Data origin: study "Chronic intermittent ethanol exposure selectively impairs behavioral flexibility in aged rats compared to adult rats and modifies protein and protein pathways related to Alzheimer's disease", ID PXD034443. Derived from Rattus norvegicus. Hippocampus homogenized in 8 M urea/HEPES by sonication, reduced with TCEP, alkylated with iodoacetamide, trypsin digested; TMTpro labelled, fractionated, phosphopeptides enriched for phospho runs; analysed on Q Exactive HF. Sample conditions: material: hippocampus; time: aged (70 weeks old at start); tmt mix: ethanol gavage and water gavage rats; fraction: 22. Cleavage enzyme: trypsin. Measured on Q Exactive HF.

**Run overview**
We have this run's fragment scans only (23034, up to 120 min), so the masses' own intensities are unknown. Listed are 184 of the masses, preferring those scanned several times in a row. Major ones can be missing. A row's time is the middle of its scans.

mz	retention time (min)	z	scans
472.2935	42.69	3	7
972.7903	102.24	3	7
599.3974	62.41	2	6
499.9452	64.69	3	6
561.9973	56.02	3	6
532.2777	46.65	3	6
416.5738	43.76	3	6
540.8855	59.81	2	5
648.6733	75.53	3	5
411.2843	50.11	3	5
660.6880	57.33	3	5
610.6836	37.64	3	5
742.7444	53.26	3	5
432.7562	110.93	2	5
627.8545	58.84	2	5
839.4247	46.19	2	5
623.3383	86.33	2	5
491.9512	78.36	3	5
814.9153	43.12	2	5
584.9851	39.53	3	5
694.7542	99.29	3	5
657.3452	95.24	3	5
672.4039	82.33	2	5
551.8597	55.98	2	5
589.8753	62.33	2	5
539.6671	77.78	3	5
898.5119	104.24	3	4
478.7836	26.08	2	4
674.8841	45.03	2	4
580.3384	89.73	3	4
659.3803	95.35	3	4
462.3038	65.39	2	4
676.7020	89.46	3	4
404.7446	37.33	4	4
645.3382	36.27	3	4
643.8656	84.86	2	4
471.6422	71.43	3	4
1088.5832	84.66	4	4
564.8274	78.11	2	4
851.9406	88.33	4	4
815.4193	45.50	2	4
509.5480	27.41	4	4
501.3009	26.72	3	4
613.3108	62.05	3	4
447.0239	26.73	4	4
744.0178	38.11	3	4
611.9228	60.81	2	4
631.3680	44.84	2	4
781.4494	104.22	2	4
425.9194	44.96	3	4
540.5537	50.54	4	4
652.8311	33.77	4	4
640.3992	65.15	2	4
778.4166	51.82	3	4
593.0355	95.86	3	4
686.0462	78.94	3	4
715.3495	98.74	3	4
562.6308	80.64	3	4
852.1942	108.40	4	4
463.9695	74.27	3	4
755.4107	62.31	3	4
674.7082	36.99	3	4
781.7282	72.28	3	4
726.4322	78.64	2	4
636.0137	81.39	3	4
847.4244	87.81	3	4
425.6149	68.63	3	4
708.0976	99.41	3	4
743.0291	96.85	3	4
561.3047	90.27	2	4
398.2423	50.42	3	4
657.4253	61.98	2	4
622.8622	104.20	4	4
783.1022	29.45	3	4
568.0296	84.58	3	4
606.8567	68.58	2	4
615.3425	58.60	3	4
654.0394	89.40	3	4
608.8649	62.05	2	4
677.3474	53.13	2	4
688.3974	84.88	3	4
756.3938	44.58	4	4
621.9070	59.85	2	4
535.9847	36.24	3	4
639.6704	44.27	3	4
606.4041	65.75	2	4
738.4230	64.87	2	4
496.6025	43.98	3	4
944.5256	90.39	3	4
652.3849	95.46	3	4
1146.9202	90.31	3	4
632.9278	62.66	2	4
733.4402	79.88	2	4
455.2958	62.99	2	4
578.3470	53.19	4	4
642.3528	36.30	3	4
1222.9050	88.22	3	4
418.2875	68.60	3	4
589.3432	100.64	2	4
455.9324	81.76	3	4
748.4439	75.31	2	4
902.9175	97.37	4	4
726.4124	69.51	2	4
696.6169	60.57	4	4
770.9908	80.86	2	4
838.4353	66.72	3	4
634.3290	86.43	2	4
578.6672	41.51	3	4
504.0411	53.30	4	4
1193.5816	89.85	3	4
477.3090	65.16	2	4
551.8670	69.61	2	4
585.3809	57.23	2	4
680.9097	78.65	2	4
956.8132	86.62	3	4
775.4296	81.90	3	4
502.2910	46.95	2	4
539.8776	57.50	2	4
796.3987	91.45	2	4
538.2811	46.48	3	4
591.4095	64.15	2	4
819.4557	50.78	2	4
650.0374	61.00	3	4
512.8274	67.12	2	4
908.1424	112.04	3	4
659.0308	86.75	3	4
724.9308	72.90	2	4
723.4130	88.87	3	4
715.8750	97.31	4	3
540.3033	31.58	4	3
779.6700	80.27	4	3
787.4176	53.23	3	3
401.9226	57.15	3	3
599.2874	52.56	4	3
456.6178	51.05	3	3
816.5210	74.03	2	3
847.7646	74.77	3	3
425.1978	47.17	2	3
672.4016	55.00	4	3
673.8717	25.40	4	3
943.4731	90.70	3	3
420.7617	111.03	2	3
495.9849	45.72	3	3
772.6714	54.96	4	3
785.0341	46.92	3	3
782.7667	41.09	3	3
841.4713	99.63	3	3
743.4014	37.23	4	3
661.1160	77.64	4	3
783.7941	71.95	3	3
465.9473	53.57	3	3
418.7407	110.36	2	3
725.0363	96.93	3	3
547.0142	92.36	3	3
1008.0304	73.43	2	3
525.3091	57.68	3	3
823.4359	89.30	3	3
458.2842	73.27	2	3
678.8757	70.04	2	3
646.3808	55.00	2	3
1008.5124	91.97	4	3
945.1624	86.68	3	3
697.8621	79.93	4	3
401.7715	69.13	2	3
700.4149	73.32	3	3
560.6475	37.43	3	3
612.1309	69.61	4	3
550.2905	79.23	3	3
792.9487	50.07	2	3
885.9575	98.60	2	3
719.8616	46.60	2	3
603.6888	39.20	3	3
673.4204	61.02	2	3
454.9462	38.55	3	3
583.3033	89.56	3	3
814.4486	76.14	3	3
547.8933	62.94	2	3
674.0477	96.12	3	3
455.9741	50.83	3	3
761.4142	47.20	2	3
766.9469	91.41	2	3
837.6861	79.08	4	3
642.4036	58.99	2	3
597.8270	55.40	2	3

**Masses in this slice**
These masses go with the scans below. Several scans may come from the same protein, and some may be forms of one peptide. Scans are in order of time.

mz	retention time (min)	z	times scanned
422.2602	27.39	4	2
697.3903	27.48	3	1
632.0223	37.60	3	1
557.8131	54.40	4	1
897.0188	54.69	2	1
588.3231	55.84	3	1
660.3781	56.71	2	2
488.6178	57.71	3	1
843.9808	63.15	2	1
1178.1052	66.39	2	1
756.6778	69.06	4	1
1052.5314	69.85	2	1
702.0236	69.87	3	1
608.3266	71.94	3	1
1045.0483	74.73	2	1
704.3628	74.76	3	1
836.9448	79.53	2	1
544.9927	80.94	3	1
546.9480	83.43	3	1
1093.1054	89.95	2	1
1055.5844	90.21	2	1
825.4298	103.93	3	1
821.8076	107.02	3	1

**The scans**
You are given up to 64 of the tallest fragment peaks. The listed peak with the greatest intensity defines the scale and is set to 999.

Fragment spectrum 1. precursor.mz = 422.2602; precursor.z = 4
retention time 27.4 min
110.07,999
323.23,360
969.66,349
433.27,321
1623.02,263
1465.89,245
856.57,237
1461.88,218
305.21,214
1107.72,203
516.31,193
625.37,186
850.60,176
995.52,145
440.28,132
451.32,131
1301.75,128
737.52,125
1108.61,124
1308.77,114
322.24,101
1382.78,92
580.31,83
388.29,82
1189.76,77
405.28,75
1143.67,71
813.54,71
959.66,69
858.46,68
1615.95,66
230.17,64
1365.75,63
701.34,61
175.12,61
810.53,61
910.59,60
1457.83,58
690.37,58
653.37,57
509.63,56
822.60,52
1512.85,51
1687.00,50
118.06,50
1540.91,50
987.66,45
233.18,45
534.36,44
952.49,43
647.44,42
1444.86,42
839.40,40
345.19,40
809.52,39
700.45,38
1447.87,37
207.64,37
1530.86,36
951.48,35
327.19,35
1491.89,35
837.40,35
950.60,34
What each peak is:
451.32,y1
653.37,b3
327.19,b3^2+
433.27,b5^2+
625.37,a3
110.07,H immonium
305.21,intact tag
Peptide candidates:
  [+304.2071]-HPNVIQELK[+304.2071], 0.85

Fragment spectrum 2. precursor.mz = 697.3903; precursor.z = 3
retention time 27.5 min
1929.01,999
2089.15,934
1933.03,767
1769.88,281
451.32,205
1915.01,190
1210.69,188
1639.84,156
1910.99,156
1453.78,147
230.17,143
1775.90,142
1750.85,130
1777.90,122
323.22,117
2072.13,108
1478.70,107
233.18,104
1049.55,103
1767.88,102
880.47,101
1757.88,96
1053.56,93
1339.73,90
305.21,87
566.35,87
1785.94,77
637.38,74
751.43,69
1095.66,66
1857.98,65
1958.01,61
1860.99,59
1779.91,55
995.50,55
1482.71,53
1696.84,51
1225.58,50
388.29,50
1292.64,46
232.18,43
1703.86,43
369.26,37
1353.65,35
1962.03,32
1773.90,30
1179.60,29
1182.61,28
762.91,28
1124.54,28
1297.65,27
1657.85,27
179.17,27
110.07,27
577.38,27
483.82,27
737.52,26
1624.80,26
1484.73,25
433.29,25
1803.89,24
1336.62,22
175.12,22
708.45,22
What each peak is:
451.32,y1
566.35,y2
637.38,y3
751.43,y4
880.47,y5
995.50,y6
1124.54,y7
1225.58,y8
1353.65,y9
737.52,b1
369.26,b1^2+
433.29,b2^2+
483.82,b3^2+
1095.66,b4
1210.69,b5
1339.73,b6
1453.78,b7
762.91,b8^2+
1639.84,b9
1336.62,y9-NH3
305.21,intact tag
Peptide candidates:
  [+304.2071]-K[+304.2071]QTEDENADK[+304.2071], 0.99

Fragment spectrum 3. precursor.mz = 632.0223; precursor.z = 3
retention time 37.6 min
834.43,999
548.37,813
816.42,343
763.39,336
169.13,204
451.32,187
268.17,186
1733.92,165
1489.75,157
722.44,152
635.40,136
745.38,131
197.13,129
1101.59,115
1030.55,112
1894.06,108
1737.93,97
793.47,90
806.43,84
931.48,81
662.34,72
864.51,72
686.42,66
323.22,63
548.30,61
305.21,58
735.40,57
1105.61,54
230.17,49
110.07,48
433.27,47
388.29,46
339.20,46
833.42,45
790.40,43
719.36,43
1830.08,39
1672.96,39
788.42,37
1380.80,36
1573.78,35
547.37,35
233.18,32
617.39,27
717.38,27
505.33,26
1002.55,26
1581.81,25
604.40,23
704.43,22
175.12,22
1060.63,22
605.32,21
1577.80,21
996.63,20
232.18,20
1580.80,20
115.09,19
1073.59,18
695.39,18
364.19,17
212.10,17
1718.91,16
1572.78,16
What each peak is:
451.32,y1
548.37,y2
635.40,y3
722.44,y4
793.47,y5
864.51,y6
1060.63,y8
433.27,b1
548.30,b2
605.32,b3
662.34,b4
763.39,b5
834.43,b6
931.48,b7
1030.55,b8
1101.59,b9
617.39,y3-H2O
704.43,y4-H2O
745.38,b5-H2O
816.42,b6-H2O
735.40,a5
806.43,a6
1002.55,a8
1073.59,a9
1894.06,parent
169.13,internal PV-CO
197.13,internal PV
268.17,internal APV
339.20,internal APVA
305.21,intact tag
Peptide candidates:
  [+304.2071]-QDGGTAPVAASSPK[+304.2071], 0.99

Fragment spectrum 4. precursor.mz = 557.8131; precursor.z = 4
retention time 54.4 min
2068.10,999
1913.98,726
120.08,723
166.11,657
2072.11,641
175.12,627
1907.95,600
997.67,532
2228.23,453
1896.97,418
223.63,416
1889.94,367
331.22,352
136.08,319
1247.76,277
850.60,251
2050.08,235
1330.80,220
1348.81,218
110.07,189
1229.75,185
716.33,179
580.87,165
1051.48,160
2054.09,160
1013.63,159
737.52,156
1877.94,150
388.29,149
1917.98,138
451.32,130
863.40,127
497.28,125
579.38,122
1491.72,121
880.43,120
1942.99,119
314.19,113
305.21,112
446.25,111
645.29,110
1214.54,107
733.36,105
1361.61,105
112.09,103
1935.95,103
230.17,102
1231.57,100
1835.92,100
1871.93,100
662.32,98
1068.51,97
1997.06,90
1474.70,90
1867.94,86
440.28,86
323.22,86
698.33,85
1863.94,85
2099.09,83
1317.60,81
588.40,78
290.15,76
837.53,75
What each peak is:
175.12,y1
331.22,y2
166.11,y2^2+
446.25,y3
223.63,y3^2+
662.32,y5
733.36,y6
880.43,y7
1068.51,y9
1231.57,y10
1491.72,y12
737.52,b1
850.60,b2
997.67,b3
580.87,b4^2+
1247.76,b5
1348.81,b6
314.19,y2-NH3
645.29,y5-NH3
716.33,y6-NH3
863.40,y7-NH3
1051.48,y9-NH3
1214.54,y10-NH3
1361.61,y11-NH3
1474.70,y12-NH3
1229.75,b5-H2O
1330.80,b6-H2O
2228.23,parent
112.09,R-NH3 immonium
120.08,F immonium
136.08,Y immonium
305.21,intact tag
Peptide candidates:
  [+304.2071]-K[+304.2071]LFYSTFATDDRR, 0.99

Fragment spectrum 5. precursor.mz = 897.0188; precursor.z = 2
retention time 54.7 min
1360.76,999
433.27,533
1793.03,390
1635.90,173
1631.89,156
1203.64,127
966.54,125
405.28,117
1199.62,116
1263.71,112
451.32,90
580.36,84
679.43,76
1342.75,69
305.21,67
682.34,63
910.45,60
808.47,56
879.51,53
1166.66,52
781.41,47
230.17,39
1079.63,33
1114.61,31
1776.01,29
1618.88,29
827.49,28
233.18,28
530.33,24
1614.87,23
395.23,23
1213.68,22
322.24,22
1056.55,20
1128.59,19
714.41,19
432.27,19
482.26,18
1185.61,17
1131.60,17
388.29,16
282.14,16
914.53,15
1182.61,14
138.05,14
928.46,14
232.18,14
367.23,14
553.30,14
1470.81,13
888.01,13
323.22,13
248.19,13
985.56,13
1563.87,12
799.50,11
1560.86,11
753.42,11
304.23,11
What each peak is:
451.32,y1
580.36,y2
679.43,y3
808.47,y4
879.51,y5
966.54,y6
1079.63,y7
1166.66,y8
1263.71,y9
1360.76,y10
433.27,b1
530.33,b2
714.41,b4
827.49,b5
914.53,b6
985.56,b7
1114.61,b8
1213.68,b9
1342.75,y10-H2O
405.28,a1
799.50,a5
888.01,parent-H2O^2+
1793.03,parent
282.14,internal PPS
395.23,internal PPSI
482.26,internal PPSIS
553.30,internal PPSISA
305.21,intact tag
Peptide candidates:
  [+304.2071]-QPPSISAEVEK[+304.2071], 0.99

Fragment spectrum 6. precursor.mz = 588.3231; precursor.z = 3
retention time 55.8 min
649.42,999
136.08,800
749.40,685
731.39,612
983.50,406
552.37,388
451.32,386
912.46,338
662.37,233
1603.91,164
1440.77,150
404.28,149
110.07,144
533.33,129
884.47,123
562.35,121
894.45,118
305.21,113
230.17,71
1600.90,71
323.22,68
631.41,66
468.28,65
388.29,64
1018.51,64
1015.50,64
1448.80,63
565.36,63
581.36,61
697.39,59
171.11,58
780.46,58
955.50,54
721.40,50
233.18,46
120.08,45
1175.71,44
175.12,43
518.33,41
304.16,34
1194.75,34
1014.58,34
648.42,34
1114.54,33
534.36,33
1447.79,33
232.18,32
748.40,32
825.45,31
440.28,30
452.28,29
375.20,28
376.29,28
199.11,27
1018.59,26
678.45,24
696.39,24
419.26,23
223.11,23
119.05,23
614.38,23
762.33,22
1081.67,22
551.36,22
What each peak is:
451.32,y1
552.37,y2
649.42,y3
780.46,y4
404.28,b1
533.33,b2
662.37,b3
749.40,b4
912.46,b5
983.50,b6
1114.54,b7
534.36,y2-H2O
631.41,y3-H2O
731.39,b4-H2O
894.45,b5-H2O
376.29,a1
721.40,a4
884.47,a5
955.50,a6
171.11,internal PT-CO
199.11,internal PT
136.08,Y immonium
305.21,intact tag
Peptide candidates:
  [+304.2071]-VEESYAMPTK[+304.2071], 0.99

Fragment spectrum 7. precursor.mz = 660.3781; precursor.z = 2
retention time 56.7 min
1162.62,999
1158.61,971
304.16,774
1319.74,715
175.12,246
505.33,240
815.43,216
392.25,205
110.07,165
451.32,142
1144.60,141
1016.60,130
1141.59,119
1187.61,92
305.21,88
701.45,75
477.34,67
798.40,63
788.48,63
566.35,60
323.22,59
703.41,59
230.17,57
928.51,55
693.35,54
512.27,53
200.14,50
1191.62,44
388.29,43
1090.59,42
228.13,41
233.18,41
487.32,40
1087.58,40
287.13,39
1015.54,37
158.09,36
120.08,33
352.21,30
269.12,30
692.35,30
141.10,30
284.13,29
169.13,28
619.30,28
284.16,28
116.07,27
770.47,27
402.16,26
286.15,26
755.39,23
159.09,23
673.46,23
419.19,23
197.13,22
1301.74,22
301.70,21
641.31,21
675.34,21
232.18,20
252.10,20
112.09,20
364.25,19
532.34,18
What each peak is:
175.12,y1
304.16,y2
419.19,y3
619.30,y5
815.43,y7
928.51,y8
392.25,b1
505.33,b2
701.45,b4
788.48,b5
1016.60,b7
158.09,y1-NH3
286.15,y2-H2O
287.13,y2-NH3
402.16,y3-NH3
798.40,y7-NH3
487.32,b2-H2O
770.47,b5-H2O
364.25,a1
477.34,a2
673.46,a4
1319.74,parent
284.16,internal PVS
512.27,internal PVSLD
641.31,internal PVSLDE
112.09,R-NH3 immonium
305.21,intact tag
Peptide candidates:
  [+304.2071]-SIPVSLDER, 0.99

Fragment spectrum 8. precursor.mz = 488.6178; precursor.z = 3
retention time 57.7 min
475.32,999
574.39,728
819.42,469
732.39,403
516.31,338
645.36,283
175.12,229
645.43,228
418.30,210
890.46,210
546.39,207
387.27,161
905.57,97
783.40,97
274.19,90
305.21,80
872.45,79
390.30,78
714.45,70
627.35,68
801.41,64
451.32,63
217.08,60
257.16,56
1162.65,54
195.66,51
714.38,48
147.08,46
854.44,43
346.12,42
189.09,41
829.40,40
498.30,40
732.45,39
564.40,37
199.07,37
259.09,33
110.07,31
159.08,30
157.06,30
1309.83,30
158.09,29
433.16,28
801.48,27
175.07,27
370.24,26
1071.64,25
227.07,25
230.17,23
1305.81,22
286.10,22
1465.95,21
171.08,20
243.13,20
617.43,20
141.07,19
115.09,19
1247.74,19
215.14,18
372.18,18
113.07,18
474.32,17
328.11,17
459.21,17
What each peak is:
175.12,y1
274.19,y2
387.27,y3
516.31,y4
645.36,y5
732.39,y6
819.42,y7
890.46,y8
418.30,b1
475.32,b2
574.39,b3
645.43,b4
732.45,b5
158.09,y1-NH3
257.16,y2-NH3
370.24,y3-NH3
498.30,y4-H2O
627.35,y5-H2O
714.38,y6-H2O
801.41,y7-H2O
872.45,y8-H2O
714.45,b5-H2O
801.48,b6-H2O
390.30,a1
546.39,a3
617.43,a4
141.07,internal AS-H2O
147.08,internal SS-CO
157.06,internal SS-H2O
159.08,internal AS
175.07,internal SS
189.09,internal SE-CO
199.07,internal SE-H2O
215.14,internal EL-CO
217.08,internal SE
243.13,internal EL
259.09,internal EE
328.11,internal SEE-H2O
346.12,internal SEE
372.18,internal EEL
433.16,internal SSEE
459.21,internal SEEL
305.21,intact tag
Peptide candidates:
  [+304.2071]-IGVASSEELVR, 0.99

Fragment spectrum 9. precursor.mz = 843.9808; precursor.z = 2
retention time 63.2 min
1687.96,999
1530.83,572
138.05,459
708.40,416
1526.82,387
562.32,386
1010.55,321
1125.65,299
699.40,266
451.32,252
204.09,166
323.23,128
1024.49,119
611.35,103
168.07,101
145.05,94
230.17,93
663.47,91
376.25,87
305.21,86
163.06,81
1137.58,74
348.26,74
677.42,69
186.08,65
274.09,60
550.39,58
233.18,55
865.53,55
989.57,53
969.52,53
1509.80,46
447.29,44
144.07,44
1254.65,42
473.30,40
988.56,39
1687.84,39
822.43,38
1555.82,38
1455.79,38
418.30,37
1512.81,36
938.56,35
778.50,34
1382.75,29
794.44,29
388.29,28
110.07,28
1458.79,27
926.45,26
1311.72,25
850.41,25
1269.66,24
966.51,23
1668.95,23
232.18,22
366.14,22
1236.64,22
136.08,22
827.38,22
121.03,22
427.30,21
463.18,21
What each peak is:
451.32,y1
550.39,y2
663.47,y3
778.50,y4
865.53,y5
1125.65,y7
1311.72,y9
376.25,b1
447.29,b2
562.32,b3
822.43,b5
1024.49,b7
1137.58,b8
1236.64,b9
348.26,a1
794.44,a5
463.18,internal DPYS
136.08,Y immonium
305.21,intact tag
Peptide candidates:
  [+304.2071]-AADPYSDLVK[+304.2071], 0.99

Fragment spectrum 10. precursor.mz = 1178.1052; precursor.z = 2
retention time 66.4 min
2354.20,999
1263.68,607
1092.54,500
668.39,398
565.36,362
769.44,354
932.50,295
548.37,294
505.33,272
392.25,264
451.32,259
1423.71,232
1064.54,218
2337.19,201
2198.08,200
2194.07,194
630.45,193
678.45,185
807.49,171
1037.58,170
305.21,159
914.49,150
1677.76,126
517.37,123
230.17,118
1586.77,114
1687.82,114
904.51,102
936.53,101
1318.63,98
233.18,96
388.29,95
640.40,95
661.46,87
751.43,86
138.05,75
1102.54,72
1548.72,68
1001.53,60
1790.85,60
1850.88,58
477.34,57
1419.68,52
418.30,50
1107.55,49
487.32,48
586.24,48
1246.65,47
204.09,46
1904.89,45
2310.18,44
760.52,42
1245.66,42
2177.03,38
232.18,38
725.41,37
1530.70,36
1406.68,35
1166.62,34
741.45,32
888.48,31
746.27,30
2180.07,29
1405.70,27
What each peak is:
451.32,y1
565.36,y2
678.45,y3
807.49,y4
936.53,y5
1037.58,y6
1166.62,y7
1263.68,y8
1423.71,y9
1586.77,y10
1687.82,y11
1850.88,y12
392.25,b1
505.33,b2
668.39,b3
769.44,b4
932.50,b5
1092.54,b6
1318.63,b8
1419.68,b9
1548.72,b10
1677.76,b11
1790.85,b12
1904.89,b13
1245.66,y8-H2O
1246.65,y8-NH3
1405.70,y9-H2O
1406.68,y9-NH3
487.32,b2-H2O
751.43,b4-H2O
914.49,b5-H2O
1530.70,b10-H2O
477.34,a2
640.40,a3
741.45,a4
904.51,a5
1064.54,a6
586.24,internal PETEE
305.21,intact tag
Peptide candidates:
  [+304.2071]-SLYTYC[+57.0215]PETEEINK[+304.2071], 0.99

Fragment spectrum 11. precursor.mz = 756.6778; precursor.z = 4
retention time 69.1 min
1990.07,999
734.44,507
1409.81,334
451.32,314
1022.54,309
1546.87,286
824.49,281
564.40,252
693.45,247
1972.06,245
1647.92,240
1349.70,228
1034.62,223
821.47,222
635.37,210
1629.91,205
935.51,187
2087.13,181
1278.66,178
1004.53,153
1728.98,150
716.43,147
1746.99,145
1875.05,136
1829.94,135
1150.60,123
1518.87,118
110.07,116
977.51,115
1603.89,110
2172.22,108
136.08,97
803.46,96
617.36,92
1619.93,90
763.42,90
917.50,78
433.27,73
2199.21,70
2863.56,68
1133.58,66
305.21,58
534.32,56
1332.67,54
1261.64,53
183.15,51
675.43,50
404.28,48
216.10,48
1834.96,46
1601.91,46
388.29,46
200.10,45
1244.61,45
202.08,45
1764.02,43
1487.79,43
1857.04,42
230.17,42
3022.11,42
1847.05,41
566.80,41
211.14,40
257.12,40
What each peak is:
451.32,y1
564.40,y2
693.45,y3
824.49,y4
1034.62,y6
404.28,b1
763.42,b4
977.51,b6
1409.81,b7
1546.87,b8
1647.92,b9
1746.99,b10
1875.05,b11
1990.07,b12
2087.13,b13
675.43,y3-H2O
1629.91,b9-H2O
1728.98,b10-H2O
1857.04,b11-H2O
1972.06,b12-H2O
1518.87,a8
1619.93,a9
1847.05,a11
183.15,internal PL-CO
211.14,internal PL
110.07,H immonium
305.21,intact tag
Peptide candidates:
  [+304.2071]-VTEEVDK[+304.2071]HTVQDPLMELK[+304.2071], 0.99

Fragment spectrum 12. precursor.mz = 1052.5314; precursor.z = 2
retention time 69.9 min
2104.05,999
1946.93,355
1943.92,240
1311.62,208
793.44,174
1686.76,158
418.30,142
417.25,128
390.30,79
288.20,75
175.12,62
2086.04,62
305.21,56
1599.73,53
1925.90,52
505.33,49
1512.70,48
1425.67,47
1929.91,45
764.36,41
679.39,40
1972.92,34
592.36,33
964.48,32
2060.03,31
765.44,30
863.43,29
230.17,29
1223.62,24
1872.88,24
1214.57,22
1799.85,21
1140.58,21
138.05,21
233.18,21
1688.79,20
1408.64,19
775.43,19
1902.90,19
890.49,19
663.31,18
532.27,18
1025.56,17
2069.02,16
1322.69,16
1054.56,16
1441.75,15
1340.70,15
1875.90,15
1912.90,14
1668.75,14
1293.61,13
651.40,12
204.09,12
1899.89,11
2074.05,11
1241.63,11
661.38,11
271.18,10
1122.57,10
What each peak is:
175.12,y1
288.20,y2
417.25,y3
532.27,y4
663.31,y5
764.36,y6
863.43,y7
964.48,y8
1214.57,y10
1311.62,y11
1425.67,y12
1512.70,y13
1599.73,y14
1686.76,y15
418.30,b1
505.33,b2
592.36,b3
679.39,b4
793.44,b5
890.49,b6
1140.58,b8
1241.63,b9
1340.70,b10
1441.75,b11
271.18,y2-NH3
1293.61,y11-H2O
1408.64,y12-NH3
1668.75,y15-H2O
661.38,b4-H2O
775.43,b5-H2O
1122.57,b8-H2O
1223.62,b9-H2O
1322.69,b10-H2O
1799.85,b14-NH3
1912.90,b15-NH3
390.30,a1
651.40,a4
765.44,a5
2104.05,parent
305.21,intact tag
Peptide candidates:
  [+304.2071]-ISSSNPYSTVTMDELR, 0.99

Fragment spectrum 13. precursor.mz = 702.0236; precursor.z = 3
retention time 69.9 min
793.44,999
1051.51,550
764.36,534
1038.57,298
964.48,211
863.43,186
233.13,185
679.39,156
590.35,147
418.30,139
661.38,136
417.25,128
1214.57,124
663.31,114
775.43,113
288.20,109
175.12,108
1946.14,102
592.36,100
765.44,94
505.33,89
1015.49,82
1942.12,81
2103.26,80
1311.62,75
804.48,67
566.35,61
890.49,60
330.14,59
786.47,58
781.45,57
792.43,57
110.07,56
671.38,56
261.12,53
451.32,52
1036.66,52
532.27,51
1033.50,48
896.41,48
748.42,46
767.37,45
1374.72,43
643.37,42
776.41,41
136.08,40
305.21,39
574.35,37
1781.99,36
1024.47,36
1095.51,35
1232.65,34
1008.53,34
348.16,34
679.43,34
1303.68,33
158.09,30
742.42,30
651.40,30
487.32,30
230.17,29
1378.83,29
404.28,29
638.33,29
The same neutral mass as scan 12, in a different charge state and at about the same time. The peaks in common include that scan's y3, y4, y5, y6, y7, y8, y10 and y11.
What each peak is:
175.12,y1
288.20,y2
417.25,y3
532.27,y4
663.31,y5
764.36,y6
863.43,y7
964.48,y8
1051.51,y9
1214.57,y10
1311.62,y11
418.30,b1
505.33,b2
592.36,b3
679.39,b4
793.44,b5
890.49,b6
158.09,y1-NH3
1033.50,y9-H2O
487.32,b2-H2O
574.35,b3-H2O
661.38,b4-H2O
775.43,b5-H2O
776.41,b5-NH3
651.40,a4
765.44,a5
233.13,internal PY-CO
261.12,internal PY
330.14,internal PYS-H2O
348.16,internal PYS
136.08,Y immonium
305.21,intact tag
Peptide candidates:
  [+304.2071]-ISSSNPYSTVTMDELR, 0.99

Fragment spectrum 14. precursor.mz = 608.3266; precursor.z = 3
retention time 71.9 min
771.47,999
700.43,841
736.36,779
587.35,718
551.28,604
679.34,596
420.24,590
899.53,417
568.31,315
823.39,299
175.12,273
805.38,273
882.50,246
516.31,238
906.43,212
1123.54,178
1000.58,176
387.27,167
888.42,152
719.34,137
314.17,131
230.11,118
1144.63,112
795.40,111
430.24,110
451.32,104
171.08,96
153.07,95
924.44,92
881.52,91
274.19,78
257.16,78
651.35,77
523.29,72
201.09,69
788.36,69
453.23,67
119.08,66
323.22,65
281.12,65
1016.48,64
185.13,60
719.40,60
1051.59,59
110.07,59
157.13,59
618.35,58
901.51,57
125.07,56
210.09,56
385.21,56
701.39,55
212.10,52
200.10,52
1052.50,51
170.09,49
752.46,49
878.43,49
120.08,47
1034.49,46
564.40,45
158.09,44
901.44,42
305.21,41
What each peak is:
175.12,y1
274.19,y2
387.27,y3
516.31,y4
587.35,y5
700.43,y6
771.47,y7
899.53,y8
1000.58,y9
1144.63,y11
420.24,b1
551.28,b2
679.34,b3
736.36,b4
823.39,b5
924.44,b6
1052.50,b7
1123.54,b8
158.09,y1-NH3
257.16,y2-NH3
881.52,y8-H2O
882.50,y8-NH3
719.34,b4-NH3
805.38,b5-H2O
906.43,b6-H2O
1034.49,b7-H2O
523.29,a2
651.35,a3
795.40,a5
157.13,internal AL-CO
185.13,internal AL
200.10,internal QA
201.09,internal AE
212.10,internal TQ-H2O
230.11,internal TQ
314.17,internal LAE
385.21,internal ALAE
305.21,intact tag
Peptide candidates:
  [+304.2071]-DMQGSTQALAEIVR, 0.99

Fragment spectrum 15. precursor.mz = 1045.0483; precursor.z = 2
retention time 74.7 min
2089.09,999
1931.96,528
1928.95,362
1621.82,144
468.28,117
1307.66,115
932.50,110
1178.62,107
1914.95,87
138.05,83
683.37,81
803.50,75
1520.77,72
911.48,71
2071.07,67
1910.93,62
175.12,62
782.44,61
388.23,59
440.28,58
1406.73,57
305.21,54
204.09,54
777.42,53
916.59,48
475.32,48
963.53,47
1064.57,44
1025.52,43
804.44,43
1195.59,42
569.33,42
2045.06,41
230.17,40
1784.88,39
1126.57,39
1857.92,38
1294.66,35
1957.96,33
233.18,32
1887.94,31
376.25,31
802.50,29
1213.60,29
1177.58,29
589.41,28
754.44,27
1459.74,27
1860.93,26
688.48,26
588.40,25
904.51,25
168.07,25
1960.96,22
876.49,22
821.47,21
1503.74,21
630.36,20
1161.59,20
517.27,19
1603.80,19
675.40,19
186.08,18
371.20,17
What each peak is:
175.12,y1
388.23,y3
517.27,y4
630.36,y5
777.42,y6
876.49,y7
963.53,y8
1064.57,y9
1178.62,y10
1307.66,y11
1406.73,y12
1520.77,y13
1621.82,y14
468.28,b1
569.33,b2
683.37,b3
782.44,b4
911.48,b5
1025.52,b6
1126.57,b7
1213.60,b8
1459.74,b10
371.20,y3-NH3
1161.59,y10-NH3
1503.74,y13-NH3
1603.80,y14-H2O
1195.59,b8-H2O
1294.66,b9-H2O
440.28,a1
754.44,a4
2089.09,parent
305.21,intact tag
Peptide candidates:
  [+304.2071]-YTNVENTSVFLENVR, 0.99

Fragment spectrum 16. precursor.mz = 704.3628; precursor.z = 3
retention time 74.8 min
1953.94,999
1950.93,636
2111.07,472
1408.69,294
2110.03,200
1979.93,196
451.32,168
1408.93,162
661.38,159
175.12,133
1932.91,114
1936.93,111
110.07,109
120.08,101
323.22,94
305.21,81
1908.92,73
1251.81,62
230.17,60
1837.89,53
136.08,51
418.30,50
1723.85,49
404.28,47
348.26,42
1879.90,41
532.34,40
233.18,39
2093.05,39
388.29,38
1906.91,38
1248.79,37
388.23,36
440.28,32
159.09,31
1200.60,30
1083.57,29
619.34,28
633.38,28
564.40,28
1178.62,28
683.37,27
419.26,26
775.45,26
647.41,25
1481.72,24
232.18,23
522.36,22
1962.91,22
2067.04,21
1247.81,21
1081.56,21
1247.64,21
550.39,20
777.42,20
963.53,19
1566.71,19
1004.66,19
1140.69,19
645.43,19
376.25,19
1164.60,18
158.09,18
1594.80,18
What each peak is:
175.12,y1
388.23,y3
777.42,y6
963.53,y8
1178.62,y10
683.37,b3
1481.72,b10
1594.80,b11
1723.85,b12
1837.89,b13
158.09,y1-NH3
440.28,a1
2111.07,parent
120.08,F immonium
136.08,Y immonium
305.21,intact tag
Peptide candidates:
  [+304.2071]-YTNVENTSVFLENVR with a sodium ion in place of a proton (+21.982 Da); the site is not settled, 0.40

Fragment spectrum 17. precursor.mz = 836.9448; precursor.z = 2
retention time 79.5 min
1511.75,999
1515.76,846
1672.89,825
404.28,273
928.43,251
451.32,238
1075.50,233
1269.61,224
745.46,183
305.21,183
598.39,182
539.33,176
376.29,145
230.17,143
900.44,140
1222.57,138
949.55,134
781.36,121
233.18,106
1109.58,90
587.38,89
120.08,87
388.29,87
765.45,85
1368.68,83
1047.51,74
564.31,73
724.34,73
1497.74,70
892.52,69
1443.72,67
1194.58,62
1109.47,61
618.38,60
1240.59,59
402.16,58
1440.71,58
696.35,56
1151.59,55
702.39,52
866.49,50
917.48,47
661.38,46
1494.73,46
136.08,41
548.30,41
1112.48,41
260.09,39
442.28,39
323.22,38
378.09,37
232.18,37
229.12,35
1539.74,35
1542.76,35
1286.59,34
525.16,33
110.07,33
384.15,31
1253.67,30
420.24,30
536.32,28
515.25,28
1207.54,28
What each peak is:
451.32,y1
598.39,y2
745.46,y3
892.52,y4
949.55,y5
1109.58,y6
1269.61,y7
404.28,b1
564.31,b2
724.34,b3
781.36,b4
928.43,b5
1075.50,b6
1222.57,b7
376.29,a1
536.32,a2
696.35,a3
900.44,a5
1047.51,a6
1194.58,a7
1672.89,parent
378.09,internal C[+57.0215]C[+57.0215]G
525.16,internal C[+57.0215]C[+57.0215]GF
120.08,F immonium
305.21,intact tag
Peptide candidates:
  [+304.2071]-VC[+57.0215]C[+57.0215]GFFFK[+304.2071], 0.99

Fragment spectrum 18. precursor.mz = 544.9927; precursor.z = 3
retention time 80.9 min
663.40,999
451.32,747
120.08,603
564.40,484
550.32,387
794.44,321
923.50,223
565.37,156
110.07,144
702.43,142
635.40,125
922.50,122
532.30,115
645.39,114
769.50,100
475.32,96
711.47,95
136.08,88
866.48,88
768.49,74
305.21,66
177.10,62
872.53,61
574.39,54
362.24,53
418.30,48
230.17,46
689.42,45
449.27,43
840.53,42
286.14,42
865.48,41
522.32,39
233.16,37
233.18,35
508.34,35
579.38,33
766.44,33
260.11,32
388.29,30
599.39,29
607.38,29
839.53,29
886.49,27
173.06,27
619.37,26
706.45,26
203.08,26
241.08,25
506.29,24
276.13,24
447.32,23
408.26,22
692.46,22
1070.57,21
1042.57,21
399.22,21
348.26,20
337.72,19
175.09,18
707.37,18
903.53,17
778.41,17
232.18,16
What each peak is:
451.32,y1
564.40,y2
711.47,y3
768.49,y4
839.53,y5
362.24,b1
449.27,b2
550.32,b3
663.40,b4
794.44,b5
865.48,b6
922.50,b7
532.30,b3-H2O
645.39,b4-H2O
522.32,a3
635.40,a4
766.44,a5
175.09,internal MA-CO
203.08,internal MA
260.11,internal MAG
276.13,internal AGF
120.08,F immonium
305.21,intact tag
Peptide candidates:
  [+304.2071]-GSTLMAGFLK[+304.2071], 0.99

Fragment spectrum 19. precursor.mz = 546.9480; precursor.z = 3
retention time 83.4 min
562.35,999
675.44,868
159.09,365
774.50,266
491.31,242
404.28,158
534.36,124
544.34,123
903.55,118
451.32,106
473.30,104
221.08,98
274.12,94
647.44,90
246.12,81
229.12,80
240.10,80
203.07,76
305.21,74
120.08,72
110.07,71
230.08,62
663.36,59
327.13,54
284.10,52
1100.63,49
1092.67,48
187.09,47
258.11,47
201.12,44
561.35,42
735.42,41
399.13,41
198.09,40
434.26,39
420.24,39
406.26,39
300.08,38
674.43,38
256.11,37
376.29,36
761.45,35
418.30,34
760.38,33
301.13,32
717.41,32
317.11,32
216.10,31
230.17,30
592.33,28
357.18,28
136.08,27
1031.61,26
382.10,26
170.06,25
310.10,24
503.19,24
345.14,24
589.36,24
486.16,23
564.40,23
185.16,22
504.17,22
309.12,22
What each peak is:
221.08,y2
404.28,b1
491.31,b2
562.35,b3
675.44,b4
774.50,b5
903.55,b6
1031.61,b7
203.07,y2-H2O
317.11,y3-H2O
503.19,y4-H2O
504.17,y4-NH3
473.30,b2-H2O
544.34,b3-H2O
1100.63,b8-H2O
376.29,a1
534.36,a3
647.44,a4
198.09,internal QS-H2O
201.12,internal VE-CO
216.10,internal QS
229.12,internal VE
230.08,internal ND
240.10,internal EQ-H2O
246.12,internal SW-CO
256.11,internal SW-H2O
258.11,internal EQ
274.12,internal SW
301.13,internal WN
327.13,internal EQS-H2O
345.14,internal EQS
357.18,internal VEQ
159.09,W immonium
305.21,intact tag
Peptide candidates:
  [+304.2071]-VSAIVEQSWNDS, 0.99

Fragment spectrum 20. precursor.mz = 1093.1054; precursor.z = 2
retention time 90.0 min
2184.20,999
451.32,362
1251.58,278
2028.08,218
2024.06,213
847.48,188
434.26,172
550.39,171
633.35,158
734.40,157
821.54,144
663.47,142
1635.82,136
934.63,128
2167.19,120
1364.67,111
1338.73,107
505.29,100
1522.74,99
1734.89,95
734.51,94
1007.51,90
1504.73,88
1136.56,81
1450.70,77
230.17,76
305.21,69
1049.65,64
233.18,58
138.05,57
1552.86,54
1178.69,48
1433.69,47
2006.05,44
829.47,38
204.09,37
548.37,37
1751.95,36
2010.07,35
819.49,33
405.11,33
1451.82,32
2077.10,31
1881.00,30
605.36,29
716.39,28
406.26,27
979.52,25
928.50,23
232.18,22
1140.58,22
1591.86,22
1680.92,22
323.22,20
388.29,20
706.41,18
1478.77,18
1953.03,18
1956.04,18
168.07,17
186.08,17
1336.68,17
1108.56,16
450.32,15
What each peak is:
451.32,y1
550.39,y2
663.47,y3
734.51,y4
821.54,y5
934.63,y6
1049.65,y7
1178.69,y8
1338.73,y9
1451.82,y10
1552.86,y11
1680.92,y12
1751.95,y13
434.26,b1
505.29,b2
633.35,b3
734.40,b4
847.48,b5
1007.51,b6
1136.56,b7
1251.58,b8
1364.67,b9
1522.74,b11
1635.82,b12
1734.89,b13
716.39,b4-H2O
829.47,b5-H2O
1433.69,b10-H2O
1504.73,b11-H2O
406.26,a1
605.36,a3
706.41,a4
819.49,a5
979.52,a6
1108.56,a7
1336.68,a9
405.11,internal C[+57.0215]ED
305.21,intact tag
Peptide candidates:
  [+304.2071]-EAQTLC[+57.0215]EDLSALVK[+304.2071], 0.99

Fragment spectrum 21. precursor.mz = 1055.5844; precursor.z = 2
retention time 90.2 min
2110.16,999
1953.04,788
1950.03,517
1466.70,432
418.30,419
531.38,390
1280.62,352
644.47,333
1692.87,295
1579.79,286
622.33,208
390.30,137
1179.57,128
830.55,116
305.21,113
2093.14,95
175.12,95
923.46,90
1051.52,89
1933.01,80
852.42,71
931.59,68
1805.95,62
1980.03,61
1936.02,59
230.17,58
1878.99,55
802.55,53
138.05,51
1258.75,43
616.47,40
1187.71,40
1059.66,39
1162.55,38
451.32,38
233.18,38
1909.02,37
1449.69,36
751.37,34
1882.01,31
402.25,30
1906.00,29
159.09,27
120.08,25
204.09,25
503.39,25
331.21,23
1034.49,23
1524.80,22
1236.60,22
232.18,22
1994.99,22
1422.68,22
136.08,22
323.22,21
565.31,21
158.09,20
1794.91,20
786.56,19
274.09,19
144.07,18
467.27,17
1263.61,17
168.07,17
What each peak is:
175.12,y1
331.21,y3
402.25,y4
565.31,y5
622.33,y6
751.37,y7
852.42,y8
923.46,y9
1051.52,y10
1179.57,y11
1280.62,y12
1466.70,y13
1579.79,y14
1692.87,y15
418.30,b1
531.38,b2
644.47,b3
830.55,b4
931.59,b5
1059.66,b6
1187.71,b7
1258.75,b8
158.09,y1-NH3
1034.49,y10-NH3
1162.55,y11-NH3
1449.69,y13-NH3
390.30,a1
503.39,a2
616.47,a3
802.55,a4
2110.16,parent
136.08,Y immonium
159.09,W immonium
305.21,intact tag
Peptide candidates:
  [+304.2071]-LLLWTQQATEGYAGVR, 0.99

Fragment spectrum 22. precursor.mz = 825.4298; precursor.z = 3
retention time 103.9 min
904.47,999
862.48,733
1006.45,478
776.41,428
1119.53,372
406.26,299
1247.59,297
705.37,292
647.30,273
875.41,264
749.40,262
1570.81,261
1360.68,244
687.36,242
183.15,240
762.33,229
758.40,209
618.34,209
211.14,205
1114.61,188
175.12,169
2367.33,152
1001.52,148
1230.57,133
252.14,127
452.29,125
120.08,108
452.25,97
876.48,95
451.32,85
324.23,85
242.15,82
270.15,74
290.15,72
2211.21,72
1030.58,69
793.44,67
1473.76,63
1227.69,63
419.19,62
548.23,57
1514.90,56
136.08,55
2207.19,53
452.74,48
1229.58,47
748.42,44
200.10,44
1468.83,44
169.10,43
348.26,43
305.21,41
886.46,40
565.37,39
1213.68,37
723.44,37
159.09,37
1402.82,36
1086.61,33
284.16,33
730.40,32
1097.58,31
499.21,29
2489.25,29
What each peak is:
175.12,y1
290.15,y2
419.19,y3
548.23,y4
647.30,y5
762.33,y6
875.41,y7
1006.45,y8
1119.53,y9
1247.59,y10
1360.68,y11
1473.76,y12
1570.81,y13
406.26,b1
618.34,b3
705.37,b4
776.41,b5
904.47,b6
1001.52,b7
1114.61,b8
1227.69,b9
1468.83,b11
1229.58,y10-H2O
1230.57,y10-NH3
687.36,b4-H2O
758.40,b5-H2O
886.46,b6-H2O
1097.58,b8-NH3
748.42,a5
876.48,a6
1086.61,a8
183.15,internal PL-CO
200.10,internal AQ
211.14,internal PL
242.15,internal LQ
324.23,internal PLL
452.29,internal QPLL
499.21,internal PDSAQ
565.37,internal PLLQL
305.21,intact tag
Peptide candidates:
  [+304.2071]-TPDSAQPLLQLMLDVEEDR, 0.99

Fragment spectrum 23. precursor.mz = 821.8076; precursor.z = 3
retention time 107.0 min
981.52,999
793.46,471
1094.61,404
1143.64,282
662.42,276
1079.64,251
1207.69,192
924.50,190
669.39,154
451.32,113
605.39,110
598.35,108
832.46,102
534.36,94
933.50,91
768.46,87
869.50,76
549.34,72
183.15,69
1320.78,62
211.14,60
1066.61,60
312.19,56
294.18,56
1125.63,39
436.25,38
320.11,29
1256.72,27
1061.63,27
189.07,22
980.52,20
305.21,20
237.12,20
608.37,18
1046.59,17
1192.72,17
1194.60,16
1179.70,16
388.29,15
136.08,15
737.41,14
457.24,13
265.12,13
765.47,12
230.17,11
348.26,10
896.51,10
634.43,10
What each peak is:
451.32,y1
598.35,y2
669.39,y3
832.46,y4
933.50,y5
1046.59,y6
1143.64,y7
1256.72,y8
436.25,b1
549.34,b2
662.42,b3
793.46,b4
924.50,b5
981.52,b6
1094.61,b7
1207.69,b8
1320.78,b9
534.36,y2-CH4SO
605.39,y3-CH4SO
768.46,y4-CH4SO
869.50,y5-CH4SO
1079.64,y7-CH4SO
1125.63,y7-H2O
1192.72,y8-CH4SO
634.43,a3
765.47,a4
896.51,a5
1066.61,a7
1179.70,a8
183.15,internal LP-CO
189.07,internal MG
211.14,internal LP
237.12,internal TY-CO
265.12,internal TY
294.18,internal PLT-H2O
312.19,internal PLT
320.11,internal MMG
136.08,Y immonium
305.21,intact tag
Peptide candidates:
  [+304.2071]-MLLMMGLLLPLTYAM[+15.9949]K[+304.2071], 0.99

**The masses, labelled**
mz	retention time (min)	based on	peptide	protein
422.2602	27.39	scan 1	[+304.2071]-HPNVIQELK[+304.2071]	Cnnm2
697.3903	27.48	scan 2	[+304.2071]-K[+304.2071]QTEDENADK[+304.2071]	Dmxl1
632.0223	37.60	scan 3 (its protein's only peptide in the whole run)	[+304.2071]-QDGGTAPVAASSPK[+304.2071]	Rbm15 (rests on one peptide)
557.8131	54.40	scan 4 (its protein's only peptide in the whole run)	[+304.2071]-K[+304.2071]LFYSTFATDDRR	Echs1 (rests on one peptide)
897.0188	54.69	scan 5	[+304.2071]-QPPSISAEVEK[+304.2071]	Dst
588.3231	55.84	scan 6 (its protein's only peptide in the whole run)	[+304.2071]-VEESYAMPTK[+304.2071]	Mrpl48 (rests on one peptide)
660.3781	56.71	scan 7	[+304.2071]-SIPVSLDER	Dmxl1
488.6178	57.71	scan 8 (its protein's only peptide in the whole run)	[+304.2071]-IGVASSEELVR	Snap29 (rests on one peptide)
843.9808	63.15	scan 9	[+304.2071]-AADPYSDLVK[+304.2071]	a variant or close relative of Cnnm2
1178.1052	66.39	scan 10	[+304.2071]-SLYTYC[+57.0215]PETEEINK[+304.2071]	Camsap2
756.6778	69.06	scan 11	[+304.2071]-VTEEVDK[+304.2071]HTVQDPLMELK[+304.2071]	Dst
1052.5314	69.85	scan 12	[+304.2071]-ISSSNPYSTVTMDELR	Actn2
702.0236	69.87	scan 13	[+304.2071]-ISSSNPYSTVTMDELR	Actn2
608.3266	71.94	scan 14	[+304.2071]-DMQGSTQALAEIVR	Dst
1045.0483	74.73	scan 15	[+304.2071]-YTNVENTSVFLENVR	Micu3
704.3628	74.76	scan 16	[+304.2071]-YTNVENTSVFLENVR with a sodium ion in place of a proton (+21.982 Da) (unlocalised) (only a guess)	Micu3, if the peptide is right
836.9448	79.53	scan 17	[+304.2071]-VC[+57.0215]C[+57.0215]GFFFK[+304.2071]	Camsap2
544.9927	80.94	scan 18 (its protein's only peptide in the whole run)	[+304.2071]-GSTLMAGFLK[+304.2071]	Slc5a3 (rests on one peptide)
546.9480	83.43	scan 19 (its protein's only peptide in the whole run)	[+304.2071]-VSAIVEQSWNDS	Ube2b (rests on one peptide)
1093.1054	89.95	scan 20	[+304.2071]-EAQTLC[+57.0215]EDLSALVK[+304.2071]	Dst
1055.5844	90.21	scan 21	[+304.2071]-LLLWTQQATEGYAGVR	Dst
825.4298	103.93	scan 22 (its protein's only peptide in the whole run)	[+304.2071]-TPDSAQPLLQLMLDVEEDR	Ptprr (rests on one peptide)
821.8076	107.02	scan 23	[+304.2071]-MLLMMGLLLPLTYAM[+15.9949]K[+304.2071]	Cyc1

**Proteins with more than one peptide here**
- Scans 1 and 9: 2 peptides of Metal transporter CNNM2 (Cnnm2, Q5U2P1) or of its close relatives.
- Scans 2 and 7: 2 peptides of DmX-like protein 1 (Dmxl1, A0A8I5ZU67). These scans cover residues 142-151 and 891-899 of its 3064 residues.
- Scans 5, 11, 14, 20 and 21: 5 peptides of Dystonin (Dst, A0A8I5ZQD4). These scans cover residues 335-350, 3780-3793, 4888-4901, 6163-6173 and 6431-6448 of its 7701 residues.
- Scans 10 and 17: 2 peptides of Calmodulin-regulated spectrin-associated protein 2 (Camsap2, D4AEC2). These scans cover residues 1140-1147 and 1392-1405 of its 1470 residues.